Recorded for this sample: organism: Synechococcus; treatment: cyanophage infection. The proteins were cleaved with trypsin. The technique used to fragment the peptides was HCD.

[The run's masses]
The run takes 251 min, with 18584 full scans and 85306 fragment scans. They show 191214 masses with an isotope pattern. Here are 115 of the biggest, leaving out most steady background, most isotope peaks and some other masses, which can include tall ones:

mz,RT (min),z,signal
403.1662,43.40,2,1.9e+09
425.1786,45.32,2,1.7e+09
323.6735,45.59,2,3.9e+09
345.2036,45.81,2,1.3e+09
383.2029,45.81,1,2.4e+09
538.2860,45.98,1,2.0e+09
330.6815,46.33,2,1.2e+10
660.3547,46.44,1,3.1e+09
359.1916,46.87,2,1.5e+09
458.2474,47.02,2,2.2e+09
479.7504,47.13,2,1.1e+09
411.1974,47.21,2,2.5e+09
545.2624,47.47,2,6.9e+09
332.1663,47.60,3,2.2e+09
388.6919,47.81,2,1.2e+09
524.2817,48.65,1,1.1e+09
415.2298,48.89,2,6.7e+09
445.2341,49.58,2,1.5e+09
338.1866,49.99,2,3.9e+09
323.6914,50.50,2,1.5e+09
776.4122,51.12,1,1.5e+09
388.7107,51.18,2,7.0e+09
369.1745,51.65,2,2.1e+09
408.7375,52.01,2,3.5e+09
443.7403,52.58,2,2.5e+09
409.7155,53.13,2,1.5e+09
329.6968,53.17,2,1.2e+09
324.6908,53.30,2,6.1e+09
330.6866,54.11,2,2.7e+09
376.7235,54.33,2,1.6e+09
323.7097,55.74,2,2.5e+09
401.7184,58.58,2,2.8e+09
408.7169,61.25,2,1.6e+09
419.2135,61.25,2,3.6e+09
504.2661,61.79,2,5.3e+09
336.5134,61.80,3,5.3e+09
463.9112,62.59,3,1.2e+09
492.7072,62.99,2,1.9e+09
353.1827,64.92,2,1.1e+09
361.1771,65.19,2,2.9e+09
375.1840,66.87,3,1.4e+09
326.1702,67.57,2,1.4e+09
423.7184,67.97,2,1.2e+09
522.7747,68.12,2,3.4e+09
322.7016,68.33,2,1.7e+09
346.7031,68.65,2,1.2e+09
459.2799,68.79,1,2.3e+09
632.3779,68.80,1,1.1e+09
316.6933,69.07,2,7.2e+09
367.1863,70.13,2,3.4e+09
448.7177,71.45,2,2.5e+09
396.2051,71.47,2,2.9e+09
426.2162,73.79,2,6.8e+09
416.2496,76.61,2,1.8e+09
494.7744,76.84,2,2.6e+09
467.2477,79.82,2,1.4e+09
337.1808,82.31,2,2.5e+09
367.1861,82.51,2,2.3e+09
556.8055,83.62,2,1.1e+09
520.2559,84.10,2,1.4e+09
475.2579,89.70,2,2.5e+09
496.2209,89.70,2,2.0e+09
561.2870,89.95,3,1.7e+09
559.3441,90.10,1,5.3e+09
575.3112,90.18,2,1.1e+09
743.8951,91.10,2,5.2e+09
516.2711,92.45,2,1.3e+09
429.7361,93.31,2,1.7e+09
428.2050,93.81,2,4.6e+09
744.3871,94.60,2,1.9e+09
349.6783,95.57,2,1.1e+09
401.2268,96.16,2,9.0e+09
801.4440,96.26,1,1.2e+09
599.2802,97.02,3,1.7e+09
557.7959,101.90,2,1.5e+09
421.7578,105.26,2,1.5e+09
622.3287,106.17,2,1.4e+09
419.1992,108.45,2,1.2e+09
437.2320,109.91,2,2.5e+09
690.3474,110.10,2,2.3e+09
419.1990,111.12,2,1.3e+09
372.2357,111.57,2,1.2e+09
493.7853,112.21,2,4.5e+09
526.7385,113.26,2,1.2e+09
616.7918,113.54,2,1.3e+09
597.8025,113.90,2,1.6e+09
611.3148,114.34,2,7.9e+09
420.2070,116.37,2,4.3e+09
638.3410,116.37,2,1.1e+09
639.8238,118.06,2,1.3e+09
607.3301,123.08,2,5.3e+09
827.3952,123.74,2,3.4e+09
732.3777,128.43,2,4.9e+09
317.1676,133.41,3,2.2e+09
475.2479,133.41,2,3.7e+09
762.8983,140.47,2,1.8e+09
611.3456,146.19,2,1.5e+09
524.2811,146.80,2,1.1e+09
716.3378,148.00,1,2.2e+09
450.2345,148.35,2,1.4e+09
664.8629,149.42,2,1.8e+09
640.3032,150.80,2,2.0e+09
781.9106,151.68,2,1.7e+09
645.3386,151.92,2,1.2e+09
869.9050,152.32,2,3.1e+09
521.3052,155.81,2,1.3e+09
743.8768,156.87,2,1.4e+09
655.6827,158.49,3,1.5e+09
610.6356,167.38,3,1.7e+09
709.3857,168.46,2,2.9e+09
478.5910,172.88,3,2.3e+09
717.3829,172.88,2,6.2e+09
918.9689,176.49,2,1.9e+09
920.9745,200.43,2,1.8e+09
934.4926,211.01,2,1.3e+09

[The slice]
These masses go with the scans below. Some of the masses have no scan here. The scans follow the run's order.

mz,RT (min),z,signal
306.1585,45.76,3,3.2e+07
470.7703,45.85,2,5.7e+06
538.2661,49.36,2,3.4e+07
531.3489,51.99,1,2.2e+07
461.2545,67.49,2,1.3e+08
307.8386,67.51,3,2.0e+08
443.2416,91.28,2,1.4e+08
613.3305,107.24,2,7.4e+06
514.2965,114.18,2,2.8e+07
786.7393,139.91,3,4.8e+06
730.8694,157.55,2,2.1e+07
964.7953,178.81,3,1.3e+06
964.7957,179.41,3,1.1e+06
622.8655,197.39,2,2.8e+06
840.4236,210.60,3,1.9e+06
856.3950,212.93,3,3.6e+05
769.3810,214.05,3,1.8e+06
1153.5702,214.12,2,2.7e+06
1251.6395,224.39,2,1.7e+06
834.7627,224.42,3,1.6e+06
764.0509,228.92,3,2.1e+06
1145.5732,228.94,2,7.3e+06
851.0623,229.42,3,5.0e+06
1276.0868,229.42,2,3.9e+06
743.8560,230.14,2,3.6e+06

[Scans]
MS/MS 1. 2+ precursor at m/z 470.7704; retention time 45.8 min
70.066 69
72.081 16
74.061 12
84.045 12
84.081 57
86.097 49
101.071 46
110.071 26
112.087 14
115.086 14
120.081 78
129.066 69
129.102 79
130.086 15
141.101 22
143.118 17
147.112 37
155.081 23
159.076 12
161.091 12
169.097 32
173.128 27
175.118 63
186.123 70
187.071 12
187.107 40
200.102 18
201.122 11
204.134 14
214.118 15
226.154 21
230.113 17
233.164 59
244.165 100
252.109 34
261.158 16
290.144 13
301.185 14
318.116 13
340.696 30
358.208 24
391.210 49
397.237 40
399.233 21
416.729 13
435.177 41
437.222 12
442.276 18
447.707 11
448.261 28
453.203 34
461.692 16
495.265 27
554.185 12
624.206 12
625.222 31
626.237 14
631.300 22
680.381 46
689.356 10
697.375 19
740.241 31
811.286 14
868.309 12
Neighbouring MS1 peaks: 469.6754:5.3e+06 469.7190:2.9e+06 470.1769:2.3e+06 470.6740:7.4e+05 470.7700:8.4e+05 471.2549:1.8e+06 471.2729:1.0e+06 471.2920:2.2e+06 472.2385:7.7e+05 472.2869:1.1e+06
Annotation: 147.11 y1 +K | 244.17 y2 +P | 358.21 y3 +N | 495.27 y4 +H | 680.38 y5 +K[+57.0215] | 340.70 y5 2+ | 397.24 y6 2+ +L | 261.16 b2 +FL | 697.38 b5 +K[+57.0215]HN | 129.10 y1-H2O | 130.09 y1-NH3 | 226.15 y2-H2O | 233.16 a2 | 437.22 K[+57.0215]HN internal | 70.07 imm. P | 84.08 imm. K-NH3 | 86.10 imm. L/I | 110.07 imm. H | 120.08 imm. F
Peptide candidates:
  FLK[+57.0215]HNPK (0.75)

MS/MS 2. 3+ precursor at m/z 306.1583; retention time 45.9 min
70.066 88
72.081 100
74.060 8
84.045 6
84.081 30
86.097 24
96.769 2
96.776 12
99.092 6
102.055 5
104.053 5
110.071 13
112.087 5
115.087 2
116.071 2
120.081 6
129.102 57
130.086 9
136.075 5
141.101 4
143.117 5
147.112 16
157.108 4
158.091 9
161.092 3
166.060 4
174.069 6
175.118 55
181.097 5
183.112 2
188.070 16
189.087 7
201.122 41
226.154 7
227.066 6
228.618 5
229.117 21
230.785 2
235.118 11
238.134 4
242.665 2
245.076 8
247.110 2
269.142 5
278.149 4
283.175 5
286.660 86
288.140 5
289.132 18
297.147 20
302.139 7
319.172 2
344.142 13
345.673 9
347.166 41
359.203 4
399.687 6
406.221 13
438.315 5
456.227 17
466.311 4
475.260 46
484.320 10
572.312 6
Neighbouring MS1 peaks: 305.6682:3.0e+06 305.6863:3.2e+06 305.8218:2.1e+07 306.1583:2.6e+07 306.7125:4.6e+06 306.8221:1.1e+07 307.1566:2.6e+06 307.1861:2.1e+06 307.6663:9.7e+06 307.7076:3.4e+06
Annotation: 175.12 y1 +R | 347.17 y3 +GD | 475.26 y4 +K | 238.13 y4 2+ | 572.31 y5 +P | 286.66 y5 2+ | 229.12 b2 +VE | 344.14 b3 +D | 157.11 y1-H2O | 158.09 y1-NH3 | 278.15 y5-NH3 2+ | 399.69 y7-H2O 2+ | 201.12 a2 | 226.15 PK internal | 227.07 ED-H2O internal | 245.08 ED internal | 283.18 PKG internal | 70.07 imm. P | 72.08 imm. V | 84.05 imm. E-H2O | 84.08 imm. K-NH3 | 102.06 imm. E | 112.09 imm. R-NH3
Peptide candidates:
  VEDPKGDR with an M+1 precursor (0.90)

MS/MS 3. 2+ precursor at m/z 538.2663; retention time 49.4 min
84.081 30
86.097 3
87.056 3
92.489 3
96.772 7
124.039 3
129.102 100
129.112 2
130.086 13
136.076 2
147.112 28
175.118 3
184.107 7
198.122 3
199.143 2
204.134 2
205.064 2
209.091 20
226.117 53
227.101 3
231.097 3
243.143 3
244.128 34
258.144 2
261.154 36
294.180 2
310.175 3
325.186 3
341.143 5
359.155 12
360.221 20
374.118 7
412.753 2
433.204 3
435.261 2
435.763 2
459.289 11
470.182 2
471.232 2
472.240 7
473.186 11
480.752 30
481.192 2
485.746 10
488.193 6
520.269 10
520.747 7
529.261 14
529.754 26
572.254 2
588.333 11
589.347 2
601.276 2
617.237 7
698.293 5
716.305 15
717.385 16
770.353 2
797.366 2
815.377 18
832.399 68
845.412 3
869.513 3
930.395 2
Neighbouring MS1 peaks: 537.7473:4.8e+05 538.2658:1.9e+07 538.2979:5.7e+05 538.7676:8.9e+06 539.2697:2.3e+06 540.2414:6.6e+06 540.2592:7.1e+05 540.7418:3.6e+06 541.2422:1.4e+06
Annotation: 147.11 y1 +K | 261.15 y2 +N | 360.22 y3 +V | 459.29 y4 +V | 588.33 y5 +E | 832.40 y7 +DE | 480.75 y8 2+ +K | 244.13 b2 +DK | 359.16 b3 +D | 488.19 b4 +E | 617.24 b5 +E | 716.31 b6 +V | 815.38 b7 +V | 129.10 y1-H2O | 130.09 y1-NH3 | 243.14 y2-H2O | 472.24 y8-NH3 2+ | 226.12 b2-H2O | 227.10 b2-NH3 | 341.14 b3-H2O | 470.18 b4-H2O | 698.29 b6-H2O | 797.37 b7-H2O | 529.26 prec-H2O 2+ | 529.75 prec-NH3 2+ | 199.14 VV internal | 374.12 DEE internal | 473.19 DEEV internal | 84.08 imm. K-NH3 | 87.06 imm. N
Peptide candidates:
  DKDEEVVNK (0.99)

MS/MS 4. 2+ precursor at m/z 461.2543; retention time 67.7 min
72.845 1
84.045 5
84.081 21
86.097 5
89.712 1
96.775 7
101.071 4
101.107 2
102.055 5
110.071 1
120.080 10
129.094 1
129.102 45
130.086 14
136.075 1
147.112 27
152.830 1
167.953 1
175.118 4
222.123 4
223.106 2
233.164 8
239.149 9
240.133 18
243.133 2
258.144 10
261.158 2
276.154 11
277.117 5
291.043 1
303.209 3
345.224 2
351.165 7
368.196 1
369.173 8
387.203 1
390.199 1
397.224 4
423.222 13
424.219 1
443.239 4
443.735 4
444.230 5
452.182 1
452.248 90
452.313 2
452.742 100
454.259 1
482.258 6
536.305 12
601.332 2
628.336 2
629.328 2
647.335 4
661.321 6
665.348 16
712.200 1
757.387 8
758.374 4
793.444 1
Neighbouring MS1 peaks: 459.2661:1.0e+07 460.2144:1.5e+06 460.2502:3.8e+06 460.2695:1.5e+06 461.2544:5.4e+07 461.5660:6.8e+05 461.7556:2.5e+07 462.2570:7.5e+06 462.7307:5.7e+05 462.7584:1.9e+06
Annotation: 147.11 y1 +K | 276.15 y2 +E | 423.22 y3 +F | 536.31 y4 +L | 665.35 y5 +E | 793.44 y6 +K | 397.22 y6 2+ | 129.10 y1-H2O | 130.09 y1-NH3 | 258.14 y2-H2O | 647.34 y5-H2O | 239.15 b2-H2O | 240.13 b2-NH3 | 369.17 b3-NH3 | 482.26 b4-NH3 | 628.34 b5-H2O | 629.33 b5-NH3 | 757.39 b6-H2O | 758.37 b6-NH3 | 101.07 a1 | 452.25 prec-H2O 2+ | 452.74 prec-NH3 2+ | 233.16 LF-CO internal | 243.13 EL internal | 261.16 LF internal | 277.12 FE internal | 390.20 ELF internal | 84.05 imm. E-H2O | 84.08 imm. K-NH3 | 86.10 imm. L/I | 101.11 imm. K | 102.06 imm. E | 120.08 imm. F
Peptide candidates:
  QKELFEK (0.99)

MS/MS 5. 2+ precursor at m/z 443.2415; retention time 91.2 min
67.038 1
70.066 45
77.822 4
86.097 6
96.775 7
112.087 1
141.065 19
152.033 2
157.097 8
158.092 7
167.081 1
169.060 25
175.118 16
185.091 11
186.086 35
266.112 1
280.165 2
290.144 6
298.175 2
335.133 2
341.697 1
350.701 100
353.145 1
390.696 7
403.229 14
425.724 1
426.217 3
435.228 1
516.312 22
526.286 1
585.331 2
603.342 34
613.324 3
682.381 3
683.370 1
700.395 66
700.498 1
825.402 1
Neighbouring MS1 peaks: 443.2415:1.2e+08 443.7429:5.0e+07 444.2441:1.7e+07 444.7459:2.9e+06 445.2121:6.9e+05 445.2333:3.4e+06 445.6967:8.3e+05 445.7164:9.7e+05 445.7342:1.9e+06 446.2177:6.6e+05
Annotation: 175.12 y1 +R | 290.14 y2 +D | 403.23 y3 +L | 516.31 y4 +L | 603.34 y5 +S | 700.40 y6 +P | 350.70 y6 2+ | 186.09 b2 +AN | 585.33 y5-H2O | 682.38 y6-H2O | 683.37 y6-NH3 | 341.70 y6-H2O 2+ | 169.06 b2-NH3 | 266.11 b3-NH3 | 353.15 b4-NH3 | 158.09 a2 | 157.10 PS-CO internal | 167.08 PS-H2O internal | 185.09 PS internal | 280.17 PSL-H2O internal | 298.18 PSL internal | 526.29 PSLLD internal | 70.07 imm. P | 86.10 imm. L/I | 112.09 imm. R-NH3
Peptide candidates:
  ANPSLLDR (0.99)

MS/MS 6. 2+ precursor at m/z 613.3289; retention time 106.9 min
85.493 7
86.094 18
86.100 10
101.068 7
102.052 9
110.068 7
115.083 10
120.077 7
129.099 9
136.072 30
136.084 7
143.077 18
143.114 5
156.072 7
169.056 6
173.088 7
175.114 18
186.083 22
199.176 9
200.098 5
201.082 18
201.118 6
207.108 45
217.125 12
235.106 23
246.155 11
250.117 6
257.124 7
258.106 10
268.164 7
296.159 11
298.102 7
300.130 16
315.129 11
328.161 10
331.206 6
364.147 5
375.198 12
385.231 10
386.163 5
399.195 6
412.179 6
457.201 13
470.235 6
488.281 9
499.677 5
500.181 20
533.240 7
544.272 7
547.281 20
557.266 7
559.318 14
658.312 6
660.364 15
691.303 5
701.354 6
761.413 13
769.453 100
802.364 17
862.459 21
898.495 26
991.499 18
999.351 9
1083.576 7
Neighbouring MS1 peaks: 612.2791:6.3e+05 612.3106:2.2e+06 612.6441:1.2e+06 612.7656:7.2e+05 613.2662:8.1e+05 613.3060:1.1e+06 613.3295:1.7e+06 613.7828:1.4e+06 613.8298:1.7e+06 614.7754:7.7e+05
Annotation: 246.16 y2 +AR | 375.20 y3 +E | 488.28 y4 +I | 559.32 y5 +A | 769.45 y7 +PI | 385.23 y7 2+ | 898.50 y8 +E | 1083.58 y10 +GQ | 328.16 b4 | 457.20 b5 +E | 257.12 AGQ internal | 315.13 GQE internal | 386.16 AGQE internal | 412.18 GQEP internal | 86.09 imm. L/I
Peptide candidates:
  AAGQEPIAIEAR (0.99)

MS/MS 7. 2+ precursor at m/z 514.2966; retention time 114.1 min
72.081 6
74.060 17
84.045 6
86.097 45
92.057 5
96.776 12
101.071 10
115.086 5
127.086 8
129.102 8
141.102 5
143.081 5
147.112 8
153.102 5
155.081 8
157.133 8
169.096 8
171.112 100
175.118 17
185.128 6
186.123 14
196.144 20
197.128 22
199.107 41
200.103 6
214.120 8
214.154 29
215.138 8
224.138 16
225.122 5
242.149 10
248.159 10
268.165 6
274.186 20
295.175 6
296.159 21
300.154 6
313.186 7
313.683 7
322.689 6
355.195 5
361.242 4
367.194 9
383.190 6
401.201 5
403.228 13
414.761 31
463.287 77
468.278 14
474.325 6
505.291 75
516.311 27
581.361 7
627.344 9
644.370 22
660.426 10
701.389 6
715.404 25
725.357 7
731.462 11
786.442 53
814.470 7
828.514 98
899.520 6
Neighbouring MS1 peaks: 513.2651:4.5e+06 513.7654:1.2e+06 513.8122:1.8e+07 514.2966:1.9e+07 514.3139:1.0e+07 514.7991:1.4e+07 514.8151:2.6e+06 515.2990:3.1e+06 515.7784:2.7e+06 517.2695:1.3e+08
Annotation: 175.12 y1 +R | 274.19 y2 +V | 403.23 y3 +E | 516.31 y4 +L | 644.37 y5 +Q | 322.69 y5 2+ | 715.40 y6 +A | 786.44 y7 +A | 899.52 y8 +L | 242.15 b2 +QL | 313.19 b3 +A | 627.34 y5-NH3 | 313.68 y5-H2O 2+ | 224.14 b2-H2O | 225.12 b2-NH3 | 295.18 b3-H2O | 296.16 b3-NH3 | 367.19 b4-NH3 | 101.07 a1 | 214.15 a2 | 505.29 prec-H2O 2+ | 115.09 AA-CO internal | 143.08 AA internal | 157.13 LA-CO internal | 185.13 LA internal | 200.10 AQ internal | 72.08 imm. V | 84.05 imm. E-H2O | 86.10 imm. L/I
Peptide candidates:
  QLAAQLEVR (0.99)
Probably co-isolated: TPPASVLITK/2 at m/z 513.81, with 147.11 y1 | 199.11 b2 | 248.16 y2 | 361.24 y3 | 474.33 y4 | 660.43 y6 | 731.46 y7 | 828.51 y8

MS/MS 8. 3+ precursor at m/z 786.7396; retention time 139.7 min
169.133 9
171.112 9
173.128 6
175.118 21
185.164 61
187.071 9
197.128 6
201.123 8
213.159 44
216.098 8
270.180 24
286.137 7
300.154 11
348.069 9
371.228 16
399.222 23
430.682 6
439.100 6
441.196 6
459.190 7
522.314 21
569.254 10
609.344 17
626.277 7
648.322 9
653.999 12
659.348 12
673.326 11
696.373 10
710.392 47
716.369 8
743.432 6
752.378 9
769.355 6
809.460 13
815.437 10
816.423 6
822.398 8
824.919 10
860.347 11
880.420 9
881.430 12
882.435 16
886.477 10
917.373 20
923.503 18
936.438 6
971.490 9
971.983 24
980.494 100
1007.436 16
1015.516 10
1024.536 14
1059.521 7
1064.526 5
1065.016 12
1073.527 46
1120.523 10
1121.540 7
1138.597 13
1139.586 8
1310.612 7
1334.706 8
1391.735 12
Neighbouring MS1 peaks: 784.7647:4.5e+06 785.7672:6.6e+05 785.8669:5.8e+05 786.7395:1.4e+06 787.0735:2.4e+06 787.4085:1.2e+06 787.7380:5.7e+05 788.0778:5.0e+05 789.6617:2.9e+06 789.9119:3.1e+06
Annotation: 175.12 y1 +R | 522.31 y4 +PIH | 609.34 y5 +S | 710.39 y6 +T | 809.46 y7 +V | 923.50 y8 +N | 1138.60 y10 +NT | 1334.71 y12 +PV | 1391.74 y13 +G | 696.37 y13 2+ | 824.92 y15 2+ +EQ | 882.44 y16 2+ +D | 980.49 y18 2+ +PV | 1073.53 y20 2+ +GE | 213.16 b2 +VL | 270.18 b3 +G | 399.22 b4 +E | 1121.54 b11 | 659.35 y12-NH3 2+ | 971.49 y18-H2O 2+ | 971.98 y18-NH3 2+ | 1064.53 y20-H2O 2+ | 1065.02 y20-NH3 2+ | 185.16 a2 | 371.23 a4 | 169.13 PV-CO internal | 171.11 LG internal | 173.13 VT-CO internal | 187.07 GE internal | 197.13 PV internal | 201.12 VT internal | 216.10 NT internal | 286.14 TSP internal | 300.15 LGE internal | 441.20 EPVD internal | 569.25 PVDEQ internal | 626.28 PVDEQG internal
Peptide candidates:
  VLGEPVDEQGPVNTNVTSPIHR (0.99)

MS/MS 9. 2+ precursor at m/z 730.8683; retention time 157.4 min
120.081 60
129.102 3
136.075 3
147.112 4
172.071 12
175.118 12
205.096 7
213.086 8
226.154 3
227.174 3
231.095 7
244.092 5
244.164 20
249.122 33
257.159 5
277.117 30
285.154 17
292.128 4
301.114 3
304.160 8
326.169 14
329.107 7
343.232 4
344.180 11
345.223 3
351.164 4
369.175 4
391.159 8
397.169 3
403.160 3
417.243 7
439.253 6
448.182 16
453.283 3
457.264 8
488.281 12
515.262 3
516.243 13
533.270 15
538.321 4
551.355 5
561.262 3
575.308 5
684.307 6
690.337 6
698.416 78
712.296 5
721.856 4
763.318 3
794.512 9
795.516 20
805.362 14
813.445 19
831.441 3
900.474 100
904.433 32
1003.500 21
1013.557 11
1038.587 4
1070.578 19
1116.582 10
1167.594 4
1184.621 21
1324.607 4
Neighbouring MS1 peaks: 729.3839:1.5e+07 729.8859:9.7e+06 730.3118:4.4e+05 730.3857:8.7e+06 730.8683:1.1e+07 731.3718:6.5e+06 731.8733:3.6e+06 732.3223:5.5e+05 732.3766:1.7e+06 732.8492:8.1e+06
Annotation: 175.12 y1 +R | 304.16 y2 +E | 417.24 y3 +L | 488.28 y4 +A | 698.42 y6 +PI | 813.45 y7 +D | 900.47 y8 +S | 1013.56 y9 +I | 1070.58 y10 +G | 1184.62 y11 +N | 277.12 b2 +FE | 391.16 b3 +N | 448.18 b4 +G | 561.26 b5 +I | 763.32 b7 +SD | 1167.59 y11-NH3 | 249.12 a2 | 533.27 a5 | 172.07 NG internal | 213.09 DP internal | 244.09 EN internal | 285.15 NGI internal | 301.11 ENG internal | 326.17 DPI internal | 120.08 imm. F
Peptide candidates:
  FENGISDPIALER (0.99)
Probably co-isolated: ETILVVDDEASIR/2 at m/z 730.38, with 231.10 b2 | 344.18 b3 | 457.26 b4 | 575.31 y5 | 690.34 y6 | 805.36 y7 | 904.43 y8 | 1003.50 y9 | 1116.58 y10

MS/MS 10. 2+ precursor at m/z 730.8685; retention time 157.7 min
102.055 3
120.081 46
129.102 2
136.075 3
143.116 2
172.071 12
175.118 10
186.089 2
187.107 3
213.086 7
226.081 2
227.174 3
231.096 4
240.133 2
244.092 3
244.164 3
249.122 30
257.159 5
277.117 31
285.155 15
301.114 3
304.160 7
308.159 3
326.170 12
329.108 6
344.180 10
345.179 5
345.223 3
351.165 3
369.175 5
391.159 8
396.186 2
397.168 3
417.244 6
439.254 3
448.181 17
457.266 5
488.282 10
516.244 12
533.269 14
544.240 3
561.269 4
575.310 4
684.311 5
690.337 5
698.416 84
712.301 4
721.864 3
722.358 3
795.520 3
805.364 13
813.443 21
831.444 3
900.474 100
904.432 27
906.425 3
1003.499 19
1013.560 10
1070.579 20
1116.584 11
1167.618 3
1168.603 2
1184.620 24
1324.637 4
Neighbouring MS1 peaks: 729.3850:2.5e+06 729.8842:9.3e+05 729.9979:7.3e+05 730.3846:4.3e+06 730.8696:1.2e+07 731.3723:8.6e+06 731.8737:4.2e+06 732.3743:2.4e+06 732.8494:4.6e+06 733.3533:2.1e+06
The same precursor as scan 9 and at about the same time. Shared peaks include scan 9's y3, y4, y6, y7, y8, y9, y10 and y11.
Annotation: 175.12 y1 +R | 304.16 y2 +E | 417.24 y3 +L | 488.28 y4 +A | 698.42 y6 +PI | 813.44 y7 +D | 900.47 y8 +S | 1013.56 y9 +I | 1070.58 y10 +G | 1184.62 y11 +N | 277.12 b2 +FE | 391.16 b3 +N | 448.18 b4 +G | 561.27 b5 +I | 544.24 b5-NH3 | 249.12 a2 | 533.27 a5 | 721.86 prec-H2O 2+ | 722.36 prec-NH3 2+ | 172.07 NG internal | 213.09 DP internal | 226.08 EN-H2O internal | 244.09 EN internal | 285.16 NGI internal | 301.11 ENG internal | 326.17 DPI internal | 102.06 imm. E | 120.08 imm. F
Peptide candidates:
  FENGISDPIALER (0.99)
Probably co-isolated: ETILVVDDEASIR/2 at m/z 730.38, with 231.10 b2 | 344.18 b3 | 457.27 b4 | 575.31 y5 | 690.34 y6 | 805.36 y7 | 904.43 y8 | 1003.50 y9 | 1116.58 y10

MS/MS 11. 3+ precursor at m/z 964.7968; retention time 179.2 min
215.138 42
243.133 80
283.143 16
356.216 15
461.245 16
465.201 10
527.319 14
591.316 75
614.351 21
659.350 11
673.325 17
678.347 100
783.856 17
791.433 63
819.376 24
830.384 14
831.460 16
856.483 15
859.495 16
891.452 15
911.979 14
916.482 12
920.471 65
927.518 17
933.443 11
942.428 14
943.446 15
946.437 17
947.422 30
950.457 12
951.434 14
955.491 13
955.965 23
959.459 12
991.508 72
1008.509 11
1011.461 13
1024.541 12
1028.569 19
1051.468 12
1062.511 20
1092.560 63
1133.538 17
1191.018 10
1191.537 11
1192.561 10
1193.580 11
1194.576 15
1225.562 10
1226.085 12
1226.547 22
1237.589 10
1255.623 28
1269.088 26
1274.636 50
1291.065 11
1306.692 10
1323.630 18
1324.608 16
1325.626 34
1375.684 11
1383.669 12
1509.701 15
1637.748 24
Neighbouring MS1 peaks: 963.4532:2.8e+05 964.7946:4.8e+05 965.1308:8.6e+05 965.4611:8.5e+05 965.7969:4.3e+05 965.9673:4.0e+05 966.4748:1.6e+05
Annotation: 591.32 y5 | 678.35 y6 +S | 791.43 y7 +I | 920.47 y8 +E | 991.51 y9 +A | 1092.56 y10 +T | 1255.62 y11 +Y | 1383.67 y13 +GA | 1011.46 y18 2+ | 1225.56 y22 2+ | 1269.09 y23 2+ +S | 1325.63 y24 2+ +L | 243.13 b2 +LE | 356.22 b3 +L | 1008.51 b9 | 1194.58 b10 +W | 1323.63 b11 +E | 1509.70 b13 +GE | 783.86 b14 2+ +G | 1637.75 b15 +A | 819.38 b15 2+ | 951.43 b17 2+ +YT | 1051.47 b19 2+ +AE | 527.32 y5-CH4SO | 614.35 y6-CH4SO | 942.43 b17-H2O 2+ | 1191.54 b22-NH3 2+ | 215.14 a2
Peptide candidates:
  LELSSQNVHWEGEGAYTAEISPSM[+15.9949]LK (0.99)

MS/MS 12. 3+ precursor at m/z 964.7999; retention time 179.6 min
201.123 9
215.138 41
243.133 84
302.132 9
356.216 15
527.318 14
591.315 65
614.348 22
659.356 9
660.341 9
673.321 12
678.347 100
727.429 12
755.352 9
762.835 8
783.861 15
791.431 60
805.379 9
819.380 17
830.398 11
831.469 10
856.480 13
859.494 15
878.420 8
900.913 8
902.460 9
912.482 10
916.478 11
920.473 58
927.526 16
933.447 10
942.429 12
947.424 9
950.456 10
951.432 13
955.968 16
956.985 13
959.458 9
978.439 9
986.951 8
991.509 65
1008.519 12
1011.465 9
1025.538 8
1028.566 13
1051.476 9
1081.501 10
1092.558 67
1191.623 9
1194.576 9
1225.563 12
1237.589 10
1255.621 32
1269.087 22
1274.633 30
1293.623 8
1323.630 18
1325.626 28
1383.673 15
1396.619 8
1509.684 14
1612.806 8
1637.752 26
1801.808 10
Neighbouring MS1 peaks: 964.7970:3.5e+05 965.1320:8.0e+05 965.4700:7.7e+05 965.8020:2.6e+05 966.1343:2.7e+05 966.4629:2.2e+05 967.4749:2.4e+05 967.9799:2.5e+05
Same precursor as scan 11 and at about the same time. Recurring here: that scan's y9, y10, y11, y13, y18 2+, y22 2+, y23 2+ and y24 2+.
Annotation: 591.32 y5 | 678.35 y6 +S | 791.43 y7 +I | 920.47 y8 +E | 991.51 y9 +A | 1092.56 y10 +T | 1255.62 y11 +Y | 1383.67 y13 +GA | 1011.47 y18 2+ | 1225.56 y22 2+ | 1269.09 y23 2+ +S | 1325.63 y24 2+ +L | 243.13 b2 +LE | 356.22 b3 +L | 1008.52 b9 | 1194.58 b10 +W | 1323.63 b11 +E | 1509.68 b13 +GE | 755.35 b13 2+ | 783.86 b14 2+ +G | 1637.75 b15 +A | 819.38 b15 2+ | 900.91 b16 2+ +Y | 951.43 b17 2+ +T | 986.95 b18 2+ +A | 1051.48 b19 2+ +E | 527.32 y5-CH4SO | 614.35 y6-CH4SO | 660.34 y6-H2O | 727.43 y7-CH4SO | 856.48 y8-CH4SO | 902.46 y8-H2O | 1028.57 y10-CH4SO | 1191.62 y11-CH4SO | 1293.62 y24-CH4SO 2+ | 942.43 b17-H2O 2+ | 978.44 b18-NH3 2+ | 215.14 a2 | 201.12 LS internal | 302.13 TAE internal
Peptide candidates:
  LELSSQNVHWEGEGAYTAEISPSM[+15.9949]LK (0.90)

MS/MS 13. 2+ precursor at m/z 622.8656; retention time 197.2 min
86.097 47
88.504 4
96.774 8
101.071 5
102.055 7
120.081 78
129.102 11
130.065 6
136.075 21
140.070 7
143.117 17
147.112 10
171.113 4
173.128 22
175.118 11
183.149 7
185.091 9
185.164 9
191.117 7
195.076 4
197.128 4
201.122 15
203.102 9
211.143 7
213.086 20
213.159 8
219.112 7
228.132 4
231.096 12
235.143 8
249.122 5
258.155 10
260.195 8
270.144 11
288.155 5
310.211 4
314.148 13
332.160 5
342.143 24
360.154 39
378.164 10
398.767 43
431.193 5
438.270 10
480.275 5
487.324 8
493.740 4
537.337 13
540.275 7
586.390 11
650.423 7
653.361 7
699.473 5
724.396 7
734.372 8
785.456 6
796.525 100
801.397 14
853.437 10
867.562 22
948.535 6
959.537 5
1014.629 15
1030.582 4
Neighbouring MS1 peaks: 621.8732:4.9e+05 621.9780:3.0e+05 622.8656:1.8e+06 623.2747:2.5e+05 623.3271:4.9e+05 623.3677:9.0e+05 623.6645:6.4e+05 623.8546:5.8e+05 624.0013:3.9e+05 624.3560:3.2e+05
Annotation: 147.11 y1 +K | 260.20 y2 +L | 487.32 y4 +QV | 586.39 y5 +V | 699.47 y6 +L | 796.53 y7 +P | 398.77 y7 2+ | 867.56 y8 +A | 1014.63 y9 +F | 231.10 b2 +ET | 378.16 b3 +F | 129.10 y1-H2O | 213.09 b2-H2O | 360.15 b3-H2O | 431.19 b4-H2O | 102.06 a1 | 203.10 a2 | 183.15 PL-CO internal | 185.16 LV-CO internal | 191.12 FA-CO internal | 211.14 PL internal | 213.16 LV internal | 219.11 FA internal | 228.13 VQ internal | 249.12 TF internal | 310.21 PLV internal | 438.27 PLVQ internal | 537.34 PLVQV internal | 650.42 PLVQVL internal | 86.10 imm. L/I | 101.07 imm. Q | 120.08 imm. F
Peptide candidates:
  ETFAPLVQVLK (0.99)

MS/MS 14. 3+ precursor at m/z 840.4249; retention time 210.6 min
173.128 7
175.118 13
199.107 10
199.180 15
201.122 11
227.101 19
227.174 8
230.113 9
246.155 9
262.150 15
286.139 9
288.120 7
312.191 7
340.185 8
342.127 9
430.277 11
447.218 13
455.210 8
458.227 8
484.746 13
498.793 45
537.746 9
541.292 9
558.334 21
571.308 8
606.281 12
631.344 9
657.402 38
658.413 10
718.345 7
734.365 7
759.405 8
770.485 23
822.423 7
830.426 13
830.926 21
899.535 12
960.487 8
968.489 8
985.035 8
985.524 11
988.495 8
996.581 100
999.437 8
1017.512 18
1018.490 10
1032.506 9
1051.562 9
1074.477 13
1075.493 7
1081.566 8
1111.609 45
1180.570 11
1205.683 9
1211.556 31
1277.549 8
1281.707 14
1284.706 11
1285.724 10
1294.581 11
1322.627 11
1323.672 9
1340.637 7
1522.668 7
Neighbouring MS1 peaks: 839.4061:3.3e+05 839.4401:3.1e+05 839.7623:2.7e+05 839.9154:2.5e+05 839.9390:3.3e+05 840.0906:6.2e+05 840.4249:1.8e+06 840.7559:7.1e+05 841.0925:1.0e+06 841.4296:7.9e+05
Annotation: 175.12 y1 +R | 246.16 y2 +A | 430.28 y4 +AI | 558.33 y5 +Q | 657.40 y6 +V | 770.49 y7 +I | 899.54 y8 +E | 996.58 y9 +P | 498.79 y9 2+ | 1111.61 y10 +D | 1281.71 y12 +GI | 201.12 b2 +LS | 458.23 b5 +GEA | 571.31 b6 +L | 718.35 b7 +M[+15.9949] | 1074.48 b11 | 1294.58 b13 +YG | 1522.67 b15 +ID | 1277.55 b13-NH3 | 173.13 a2 | 199.11 PE-CO internal | 227.10 PE internal | 286.14 GID internal | 340.19 PEI internal | 342.13 DPE internal | 455.21 IDPE internal
Peptide candidates:
  LSGEALM[+15.9949]GNQGYGIDPEIVQAIAR with an M+1 precursor (0.99)

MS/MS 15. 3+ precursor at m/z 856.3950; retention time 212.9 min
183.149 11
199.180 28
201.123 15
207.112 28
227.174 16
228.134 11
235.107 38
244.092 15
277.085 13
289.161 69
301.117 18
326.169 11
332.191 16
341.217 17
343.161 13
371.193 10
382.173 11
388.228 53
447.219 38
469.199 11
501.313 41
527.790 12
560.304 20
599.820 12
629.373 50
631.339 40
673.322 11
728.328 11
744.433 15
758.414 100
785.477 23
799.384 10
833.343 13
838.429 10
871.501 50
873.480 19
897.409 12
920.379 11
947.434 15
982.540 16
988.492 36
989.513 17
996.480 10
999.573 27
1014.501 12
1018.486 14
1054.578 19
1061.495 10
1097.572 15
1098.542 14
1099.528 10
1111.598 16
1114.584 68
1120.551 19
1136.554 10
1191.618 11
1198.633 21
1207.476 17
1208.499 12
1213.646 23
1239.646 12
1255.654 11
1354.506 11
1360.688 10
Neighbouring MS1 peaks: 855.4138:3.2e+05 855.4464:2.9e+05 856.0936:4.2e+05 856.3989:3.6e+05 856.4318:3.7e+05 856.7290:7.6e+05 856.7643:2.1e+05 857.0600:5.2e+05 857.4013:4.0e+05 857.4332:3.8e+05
Annotation: 289.16 y2 +NR | 388.23 y3 +V | 501.31 y4 +L | 629.37 y5 +Q | 758.41 y6 +E | 871.50 y7 +L | 999.57 y8 +Q | 1114.58 y9 +D | 1213.65 y10 +V | 1360.69 y11 +M[+15.9949] | 235.11 b2 +YA | 382.17 b3 +F | 469.20 b4 +S | 833.34 b8 | 920.38 b9 +S | 1207.48 b12 +SAE | 1354.51 b13 +M[+15.9949] | 371.19 y6-NH3 2+ | 982.54 y8-NH3 | 1097.57 y9-NH3 | 207.11 a2 | 244.09 DQ internal | 277.09 EM[+15.9949] internal | 341.22 QLV internal | 343.16 VDQ internal
Peptide candidates:
  YAFSGGSYSSAEM[+15.9949]VDQLEQLVNR (0.99)

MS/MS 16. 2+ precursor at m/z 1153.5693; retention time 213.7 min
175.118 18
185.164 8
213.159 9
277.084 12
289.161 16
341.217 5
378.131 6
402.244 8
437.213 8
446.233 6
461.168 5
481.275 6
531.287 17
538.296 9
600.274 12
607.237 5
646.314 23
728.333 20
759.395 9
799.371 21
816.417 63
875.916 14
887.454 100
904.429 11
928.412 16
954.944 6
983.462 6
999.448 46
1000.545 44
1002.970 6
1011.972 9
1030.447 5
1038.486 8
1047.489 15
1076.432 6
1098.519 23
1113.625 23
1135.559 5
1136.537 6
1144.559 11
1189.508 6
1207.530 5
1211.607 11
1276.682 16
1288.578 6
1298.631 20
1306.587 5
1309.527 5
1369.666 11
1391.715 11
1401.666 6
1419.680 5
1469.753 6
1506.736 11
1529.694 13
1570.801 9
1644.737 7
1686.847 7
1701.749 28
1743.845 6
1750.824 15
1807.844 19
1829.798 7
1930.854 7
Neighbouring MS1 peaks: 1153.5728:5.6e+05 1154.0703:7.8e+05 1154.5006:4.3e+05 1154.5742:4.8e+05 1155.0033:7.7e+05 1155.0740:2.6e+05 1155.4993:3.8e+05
Annotation: 175.12 y1 +R | 289.16 y2 +N | 402.24 y3 +I | 531.29 y4 +E | 646.31 y5 +D | 759.40 y6 +L | 816.42 y7 +G | 887.45 y8 +A | 1000.55 y9 +I | 1113.63 y10 +L | 1276.68 y11 +Y | 1391.72 y12 +D | 1506.74 y13 +D | 1750.82 y15 +PM[+15.9949] | 875.92 y15 2+ | 1807.84 y16 +G | 904.43 y16 2+ | 954.94 y17 2+ +T | 983.46 y18 2+ +G | 1011.97 y19 2+ +G | 1047.49 y20 2+ +A | 213.16 b2 +LV | 341.22 b4 +AG | 1030.45 b11 | 1306.59 b13 +YL | 1419.68 b14 +I | 1743.85 y16-CH4SO | 1002.97 y19-H2O 2+ | 1038.49 y20-H2O 2+ | 481.28 b6-H2O | 538.30 b7-H2O | 1288.58 b13-H2O | 1401.67 b14-H2O | 185.16 a2 | 1144.56 prec-H2O 2+
Peptide candidates:
  LVAGGTGPM[+15.9949]DDYLIAGLDEINR (0.95)
  LVAGGTGP[+15.9949]MDDYLIAGLDEINR (0.05)

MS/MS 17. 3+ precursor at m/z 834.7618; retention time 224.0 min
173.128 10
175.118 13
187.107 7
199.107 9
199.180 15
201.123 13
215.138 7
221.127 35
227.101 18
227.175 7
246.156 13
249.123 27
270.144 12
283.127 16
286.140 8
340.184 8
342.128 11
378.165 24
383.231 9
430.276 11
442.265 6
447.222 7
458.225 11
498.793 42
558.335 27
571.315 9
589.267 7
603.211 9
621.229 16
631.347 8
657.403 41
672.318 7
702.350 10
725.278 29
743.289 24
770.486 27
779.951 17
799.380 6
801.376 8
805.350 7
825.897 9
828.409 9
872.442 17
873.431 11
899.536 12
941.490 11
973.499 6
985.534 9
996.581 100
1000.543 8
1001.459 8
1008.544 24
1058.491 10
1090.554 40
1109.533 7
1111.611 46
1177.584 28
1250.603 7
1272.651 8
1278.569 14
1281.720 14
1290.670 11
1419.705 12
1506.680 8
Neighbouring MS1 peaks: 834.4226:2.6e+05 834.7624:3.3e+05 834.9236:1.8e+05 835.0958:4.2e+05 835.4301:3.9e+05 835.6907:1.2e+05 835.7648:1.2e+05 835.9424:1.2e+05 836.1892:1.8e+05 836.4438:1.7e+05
Annotation: 175.12 y1 +R | 246.16 y2 +A | 430.28 y4 +AI | 558.34 y5 +Q | 657.40 y6 +V | 770.49 y7 +I | 899.54 y8 +E | 996.58 y9 +P | 498.79 y9 2+ | 1111.61 y10 +D | 1281.72 y12 +GI | 872.44 y16 2+ | 201.12 b2 +LS | 458.23 b5 +GEA | 571.32 b6 +L | 702.35 b7 +M | 1001.46 b10 +GNQ | 1058.49 b11 +G | 1278.57 b13 +YG | 1506.68 b15 +ID | 173.13 a2 | 199.11 PE-CO internal | 227.10 PE internal | 286.14 GID internal | 340.18 PEI internal | 342.13 DPE internal
Peptide candidates:
  LSGEALMGNQGYGIDPEIVQAIAR (0.99)

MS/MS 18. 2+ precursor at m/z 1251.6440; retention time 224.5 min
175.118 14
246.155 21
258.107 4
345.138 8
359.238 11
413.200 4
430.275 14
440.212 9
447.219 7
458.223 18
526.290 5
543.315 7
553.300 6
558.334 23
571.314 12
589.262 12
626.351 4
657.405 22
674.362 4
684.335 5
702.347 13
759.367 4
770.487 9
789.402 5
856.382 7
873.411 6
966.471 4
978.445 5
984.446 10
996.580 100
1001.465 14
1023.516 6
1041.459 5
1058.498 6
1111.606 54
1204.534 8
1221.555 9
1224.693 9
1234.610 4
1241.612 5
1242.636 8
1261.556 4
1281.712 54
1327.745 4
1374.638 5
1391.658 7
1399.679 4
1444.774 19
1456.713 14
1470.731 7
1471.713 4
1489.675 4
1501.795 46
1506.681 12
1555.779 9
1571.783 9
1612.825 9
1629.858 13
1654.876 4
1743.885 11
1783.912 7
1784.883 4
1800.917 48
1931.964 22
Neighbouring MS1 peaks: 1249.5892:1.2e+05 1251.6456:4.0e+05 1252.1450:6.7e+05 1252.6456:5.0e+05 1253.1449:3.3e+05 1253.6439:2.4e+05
The same neutral mass as scan 17, in a different charge state and at about the same time. The peaks in common include that scan's y2, y4, y5, y6, y7, y9, y10 and y12.
Annotation: 175.12 y1 +R | 246.16 y2 +A | 359.24 y3 +I | 430.28 y4 +A | 558.33 y5 +Q | 657.41 y6 +V | 770.49 y7 +I | 996.58 y9 +PE | 1111.61 y10 +D | 1224.69 y11 +I | 1281.71 y12 +G | 1444.77 y13 +Y | 1501.80 y14 +G | 1629.86 y15 +Q | 1743.89 y16 +N | 1800.92 y17 +G | 1931.96 y18 +M | 458.22 b5 | 702.35 b7 +LM | 759.37 b8 +G | 873.41 b9 +N | 1001.47 b10 +Q | 1058.50 b11 +G | 1221.56 b12 +Y | 1391.66 b14 +GI | 1506.68 b15 +D | 1612.83 y15-NH3 | 440.21 b5-H2O | 553.30 b6-H2O | 684.34 b7-H2O | 856.38 b9-NH3 | 984.45 b10-NH3 | 1041.46 b11-NH3 | 1204.53 b12-NH3 | 1261.56 b13-NH3 | 1374.64 b14-NH3 | 1242.64 prec-H2O 2+ | 258.11 GEA internal | 345.14 SGEA internal
Peptide candidates:
  LSGEALMGNQGYGIDPEIVQAIAR (0.90)

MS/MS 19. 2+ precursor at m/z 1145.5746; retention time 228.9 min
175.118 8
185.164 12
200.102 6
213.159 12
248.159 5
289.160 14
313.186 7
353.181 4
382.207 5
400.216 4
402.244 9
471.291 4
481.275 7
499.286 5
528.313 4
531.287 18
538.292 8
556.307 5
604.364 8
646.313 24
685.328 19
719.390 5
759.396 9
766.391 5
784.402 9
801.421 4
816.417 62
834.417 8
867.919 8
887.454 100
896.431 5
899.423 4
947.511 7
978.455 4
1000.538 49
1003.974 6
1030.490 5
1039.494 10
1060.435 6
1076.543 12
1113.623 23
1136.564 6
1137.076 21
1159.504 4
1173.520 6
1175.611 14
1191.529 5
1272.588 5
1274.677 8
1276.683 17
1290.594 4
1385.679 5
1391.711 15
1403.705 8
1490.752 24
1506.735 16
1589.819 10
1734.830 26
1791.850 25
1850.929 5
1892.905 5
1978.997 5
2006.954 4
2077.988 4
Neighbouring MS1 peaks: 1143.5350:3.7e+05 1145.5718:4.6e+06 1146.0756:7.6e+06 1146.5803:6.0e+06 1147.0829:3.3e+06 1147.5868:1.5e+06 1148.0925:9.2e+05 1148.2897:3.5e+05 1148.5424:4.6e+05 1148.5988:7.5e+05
Compared with scan 16, this peptide measures about 15.99 Da lighter. Recurring here: that scan's y6, y7, y8, y9, y10, y11, y12 and y13. Shifted by that mass, divided by the ion's charge: that scan's b13 to 1290.59, y15 to 1734.83, y15 2+ to 867.92, y16 to 1791.85, y16 2+ to 896.43.
Annotation: 175.12 y1 +R | 289.16 y2 +N | 402.24 y3 +I | 531.29 y4 +E | 646.31 y5 +D | 759.40 y6 +L | 816.42 y7 +G | 887.45 y8 +A | 1000.54 y9 +I | 1113.62 y10 +L | 1276.68 y11 +Y | 1391.71 y12 +D | 1506.74 y13 +D | 1734.83 y15 +PM | 867.92 y15 2+ | 1791.85 y16 +G | 896.43 y16 2+ | 1892.91 y17 +T | 2006.95 y19 +GG | 1003.97 y19 2+ | 2077.99 y20 +A | 1039.49 y20 2+ | 213.16 b2 +LV | 499.29 b6 | 556.31 b7 +G | 784.40 b9 +PM | 899.42 b10 +D | 1290.59 b13 +DYL | 1030.49 y20-H2O 2+ | 481.28 b6-H2O | 538.29 b7-H2O | 766.39 b9-H2O | 1159.50 b12-H2O | 1272.59 b13-H2O | 1385.68 b14-H2O | 185.16 a2 | 471.29 a6 | 528.31 a7 | 1136.56 prec-H2O 2+
Peptide candidates:
  LVAGGTGPMDDYLIAGLDEINR (0.99)

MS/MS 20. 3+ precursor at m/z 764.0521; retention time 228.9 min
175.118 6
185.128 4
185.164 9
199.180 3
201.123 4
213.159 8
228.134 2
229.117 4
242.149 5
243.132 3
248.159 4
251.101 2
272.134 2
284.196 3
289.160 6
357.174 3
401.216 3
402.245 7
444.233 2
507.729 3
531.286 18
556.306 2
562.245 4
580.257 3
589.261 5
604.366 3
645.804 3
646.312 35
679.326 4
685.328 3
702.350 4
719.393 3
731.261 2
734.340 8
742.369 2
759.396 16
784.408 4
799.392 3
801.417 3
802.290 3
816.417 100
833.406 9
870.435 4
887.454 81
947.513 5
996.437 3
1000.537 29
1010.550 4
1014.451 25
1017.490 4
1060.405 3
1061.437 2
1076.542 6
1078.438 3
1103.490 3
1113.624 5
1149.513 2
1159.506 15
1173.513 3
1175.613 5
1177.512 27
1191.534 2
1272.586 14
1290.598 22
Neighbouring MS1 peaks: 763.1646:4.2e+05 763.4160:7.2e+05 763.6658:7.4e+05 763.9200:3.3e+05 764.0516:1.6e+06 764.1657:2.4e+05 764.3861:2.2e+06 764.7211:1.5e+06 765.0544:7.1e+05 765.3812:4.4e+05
The same neutral mass as scan 19, at another charge and at about the same time. Shared peaks include that scan's y3, y4, y5, y6, y7, y8, y9 and y10.
Annotation: 175.12 y1 +R | 289.16 y2 +N | 402.25 y3 +I | 531.29 y4 +E | 646.31 y5 +D | 759.40 y6 +L | 816.42 y7 +G | 887.45 y8 +A | 444.23 y8 2+ | 1000.54 y9 +I | 1113.62 y10 +L | 213.16 b2 +LV | 284.20 b3 +A | 556.31 b7 | 1014.45 b11 | 1177.51 b12 +Y | 1290.60 b13 +L | 272.13 y2-NH3 | 742.37 y6-NH3 | 799.39 y7-NH3 | 870.44 y8-NH3 | 996.44 b11-H2O | 1159.51 b12-H2O | 1272.59 b13-H2O | 185.16 a2 | 1149.51 a12 | 185.13 IA internal | 201.12 LD-CO internal | 228.13 IN internal | 229.12 LD internal | 242.15 IAG internal | 243.13 EI internal | 357.17 EIN internal
Peptide candidates:
  LVAGGTGPMDDYLIAGLDEINR (0.99)

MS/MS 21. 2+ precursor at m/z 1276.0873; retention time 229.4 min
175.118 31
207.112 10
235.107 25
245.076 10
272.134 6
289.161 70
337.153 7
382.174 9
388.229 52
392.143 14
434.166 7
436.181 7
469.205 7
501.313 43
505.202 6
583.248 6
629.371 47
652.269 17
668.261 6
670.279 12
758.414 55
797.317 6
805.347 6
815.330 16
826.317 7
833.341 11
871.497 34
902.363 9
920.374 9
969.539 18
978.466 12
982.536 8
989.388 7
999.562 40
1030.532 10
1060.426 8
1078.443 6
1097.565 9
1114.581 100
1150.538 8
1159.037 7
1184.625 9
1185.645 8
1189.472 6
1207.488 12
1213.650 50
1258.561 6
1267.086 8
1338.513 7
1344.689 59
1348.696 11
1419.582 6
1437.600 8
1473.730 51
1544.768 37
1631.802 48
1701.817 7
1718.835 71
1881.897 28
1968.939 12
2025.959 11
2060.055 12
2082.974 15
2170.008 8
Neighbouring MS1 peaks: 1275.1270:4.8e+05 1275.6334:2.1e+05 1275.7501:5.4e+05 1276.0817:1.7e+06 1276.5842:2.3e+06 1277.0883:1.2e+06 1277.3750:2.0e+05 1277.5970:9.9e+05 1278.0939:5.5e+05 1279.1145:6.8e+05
Relative to scan 15, the neutral mass is about 16.00 Da lighter. The peaks in common include that scan's y3, y4, y5, y6, y7, y8, y9 and y10. Moved by the same mass: scan 15's y11 to 1344.69.
Annotation: 175.12 y1 +R | 289.16 y2 +N | 388.23 y3 +V | 501.31 y4 +L | 629.37 y5 +Q | 758.41 y6 +E | 871.50 y7 +L | 999.56 y8 +Q | 1114.58 y9 +D | 1213.65 y10 +V | 1344.69 y11 +M | 1473.73 y12 +E | 1544.77 y13 +A | 1631.80 y14 +S | 1718.84 y15 +S | 1881.90 y16 +Y | 1968.94 y17 +S | 2025.96 y18 +G | 2082.97 y19 +G | 2170.01 y20 +S | 1159.04 y21 2+ +F | 235.11 b2 +YA | 382.17 b3 +F | 469.21 b4 +S | 583.25 b6 +GG | 670.28 b7 +S | 833.34 b8 +Y | 920.37 b9 +S | 1078.44 b11 +SA | 1207.49 b12 +E | 1437.60 b14 +MV | 272.13 y2-NH3 | 982.54 y8-NH3 | 1097.57 y9-NH3 | 1701.82 y15-NH3 | 652.27 b7-H2O | 815.33 b8-H2O | 902.36 b9-H2O | 989.39 b10-H2O | 1060.43 b11-H2O | 1189.47 b12-H2O | 1419.58 b14-H2O | 207.11 a2 | 805.35 a8 | 1267.09 prec-H2O 2+
Peptide candidates:
  YAFSGGSYSSAEMVDQLEQLVNR (0.99)

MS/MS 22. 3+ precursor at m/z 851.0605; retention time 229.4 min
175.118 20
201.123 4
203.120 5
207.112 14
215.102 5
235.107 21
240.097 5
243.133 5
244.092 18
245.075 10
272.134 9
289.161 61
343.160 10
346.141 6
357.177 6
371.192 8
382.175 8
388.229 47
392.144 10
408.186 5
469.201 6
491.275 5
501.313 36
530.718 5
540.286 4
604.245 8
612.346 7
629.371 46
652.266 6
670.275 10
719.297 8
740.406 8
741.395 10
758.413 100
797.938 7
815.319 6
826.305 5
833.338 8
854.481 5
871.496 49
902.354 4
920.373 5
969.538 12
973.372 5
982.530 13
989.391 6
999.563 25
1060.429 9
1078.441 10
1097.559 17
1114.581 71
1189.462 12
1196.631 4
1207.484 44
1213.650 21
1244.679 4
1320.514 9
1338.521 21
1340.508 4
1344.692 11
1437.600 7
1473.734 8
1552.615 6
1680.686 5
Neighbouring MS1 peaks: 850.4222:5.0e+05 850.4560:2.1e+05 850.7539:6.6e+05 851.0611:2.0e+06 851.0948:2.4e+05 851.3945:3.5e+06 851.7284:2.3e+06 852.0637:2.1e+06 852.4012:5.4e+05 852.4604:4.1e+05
Same neutral mass as scan 21, at another charge and at about the same time. Recurring here: scan 21's y5, y6, y7, y8, y9, y10, y11 and y12.
Annotation: 175.12 y1 +R | 289.16 y2 +N | 388.23 y3 +V | 501.31 y4 +L | 629.37 y5 +Q | 758.41 y6 +E | 871.50 y7 +L | 999.56 y8 +Q | 1114.58 y9 +D | 1213.65 y10 +V | 1344.69 y11 +M | 1473.73 y12 +E | 235.11 b2 +YA | 382.18 b3 +F | 469.20 b4 +S | 670.28 b7 +GGS | 833.34 b8 +Y | 920.37 b9 +S | 1078.44 b11 +SA | 1207.48 b12 +E | 1338.52 b13 +M | 1437.60 b14 +V | 1552.62 b15 +D | 1680.69 b16 +Q | 272.13 y2-NH3 | 612.35 y5-NH3 | 740.41 y6-H2O | 371.19 y6-NH3 2+ | 982.53 y8-NH3 | 491.28 y8-H2O 2+ | 1097.56 y9-NH3 | 1196.63 y10-NH3 | 652.27 b7-H2O | 989.39 b10-H2O | 1060.43 b11-H2O | 1320.51 b13-H2O | 207.11 a2 | 215.10 VD internal | 243.13 LE internal | 244.09 DQ internal | 343.16 VDQ internal | 346.14 MVD internal | 357.18 DQL internal
Peptide candidates:
  YAFSGGSYSSAEMVDQLEQLVNR (0.99)

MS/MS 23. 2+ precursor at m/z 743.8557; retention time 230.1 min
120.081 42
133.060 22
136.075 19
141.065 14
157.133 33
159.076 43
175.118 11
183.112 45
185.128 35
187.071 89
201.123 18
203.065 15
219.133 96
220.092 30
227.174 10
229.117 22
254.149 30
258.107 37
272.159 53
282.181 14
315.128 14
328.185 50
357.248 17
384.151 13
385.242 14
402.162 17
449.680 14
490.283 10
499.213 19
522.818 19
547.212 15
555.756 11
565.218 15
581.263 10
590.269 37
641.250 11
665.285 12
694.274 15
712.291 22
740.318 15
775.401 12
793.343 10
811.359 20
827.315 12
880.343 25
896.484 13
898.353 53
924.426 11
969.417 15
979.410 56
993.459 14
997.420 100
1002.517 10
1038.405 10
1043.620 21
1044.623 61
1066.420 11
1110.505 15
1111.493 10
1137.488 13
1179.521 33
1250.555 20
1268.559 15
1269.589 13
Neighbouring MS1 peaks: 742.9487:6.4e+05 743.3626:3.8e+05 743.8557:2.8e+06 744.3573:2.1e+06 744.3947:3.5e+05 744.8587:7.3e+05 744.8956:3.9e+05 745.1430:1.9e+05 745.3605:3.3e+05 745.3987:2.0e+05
Annotation: 219.13 y2 +IS | 490.28 y5 +ISA | 187.07 b2 +GE | 258.11 b3 +A | 315.13 b4 +G | 402.16 b5 +S | 565.22 b6 +Y | 712.29 b7 +F | 827.32 b8 +D | 898.35 b9 +A | 997.42 b10 +V | 1110.51 b11 +I | 201.12 y2-H2O | 272.16 y3-H2O | 384.15 b5-H2O | 547.21 b6-H2O | 694.27 b7-H2O | 880.34 b9-H2O | 979.41 b10-H2O | 1179.52 b12-H2O | 1250.56 b13-H2O | 159.08 a2 | 157.13 AI-CO internal | 185.13 AI internal | 385.24 ISAI internal | 120.08 imm. F | 136.08 imm. Y
Peptide candidates:
  GEAGSYFDAVISAIS (0.99)

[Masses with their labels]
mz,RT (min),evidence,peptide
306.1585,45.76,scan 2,VEDPKGDR with an M+1 precursor
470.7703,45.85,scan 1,FLK[+57.0215]HNPK (uncertain)
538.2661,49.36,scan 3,DKDEEVVNK
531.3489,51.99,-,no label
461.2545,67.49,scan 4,QKELFEK
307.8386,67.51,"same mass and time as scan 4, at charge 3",QKELFEK
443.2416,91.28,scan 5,ANPSLLDR
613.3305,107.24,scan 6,AAGQEPIAIEAR
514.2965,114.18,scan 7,QLAAQLEVR
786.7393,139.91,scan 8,VLGEPVDEQGPVNTNVTSPIHR
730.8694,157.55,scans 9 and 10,FENGISDPIALER
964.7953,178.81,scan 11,LELSSQNVHWEGEGAYTAEISPSM[+15.9949]LK
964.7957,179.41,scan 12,LELSSQNVHWEGEGAYTAEISPSM[+15.9949]LK
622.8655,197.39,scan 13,ETFAPLVQVLK
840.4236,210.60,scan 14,LSGEALM[+15.9949]GNQGYGIDPEIVQAIAR with an M+1 precursor
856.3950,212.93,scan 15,YAFSGGSYSSAEM[+15.9949]VDQLEQLVNR
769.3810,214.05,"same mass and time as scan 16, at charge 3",LVAGGTGPM[+15.9949]DDYLIAGLDEINR (site uncertain)
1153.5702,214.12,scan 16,LVAGGTGPM[+15.9949]DDYLIAGLDEINR (site uncertain)
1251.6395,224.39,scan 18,LSGEALMGNQGYGIDPEIVQAIAR
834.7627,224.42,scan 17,LSGEALMGNQGYGIDPEIVQAIAR
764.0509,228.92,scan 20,LVAGGTGPMDDYLIAGLDEINR
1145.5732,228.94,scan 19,LVAGGTGPMDDYLIAGLDEINR
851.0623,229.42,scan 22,YAFSGGSYSSAEMVDQLEQLVNR
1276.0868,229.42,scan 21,YAFSGGSYSSAEMVDQLEQLVNR
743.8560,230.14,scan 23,GEAGSYFDAVISAIS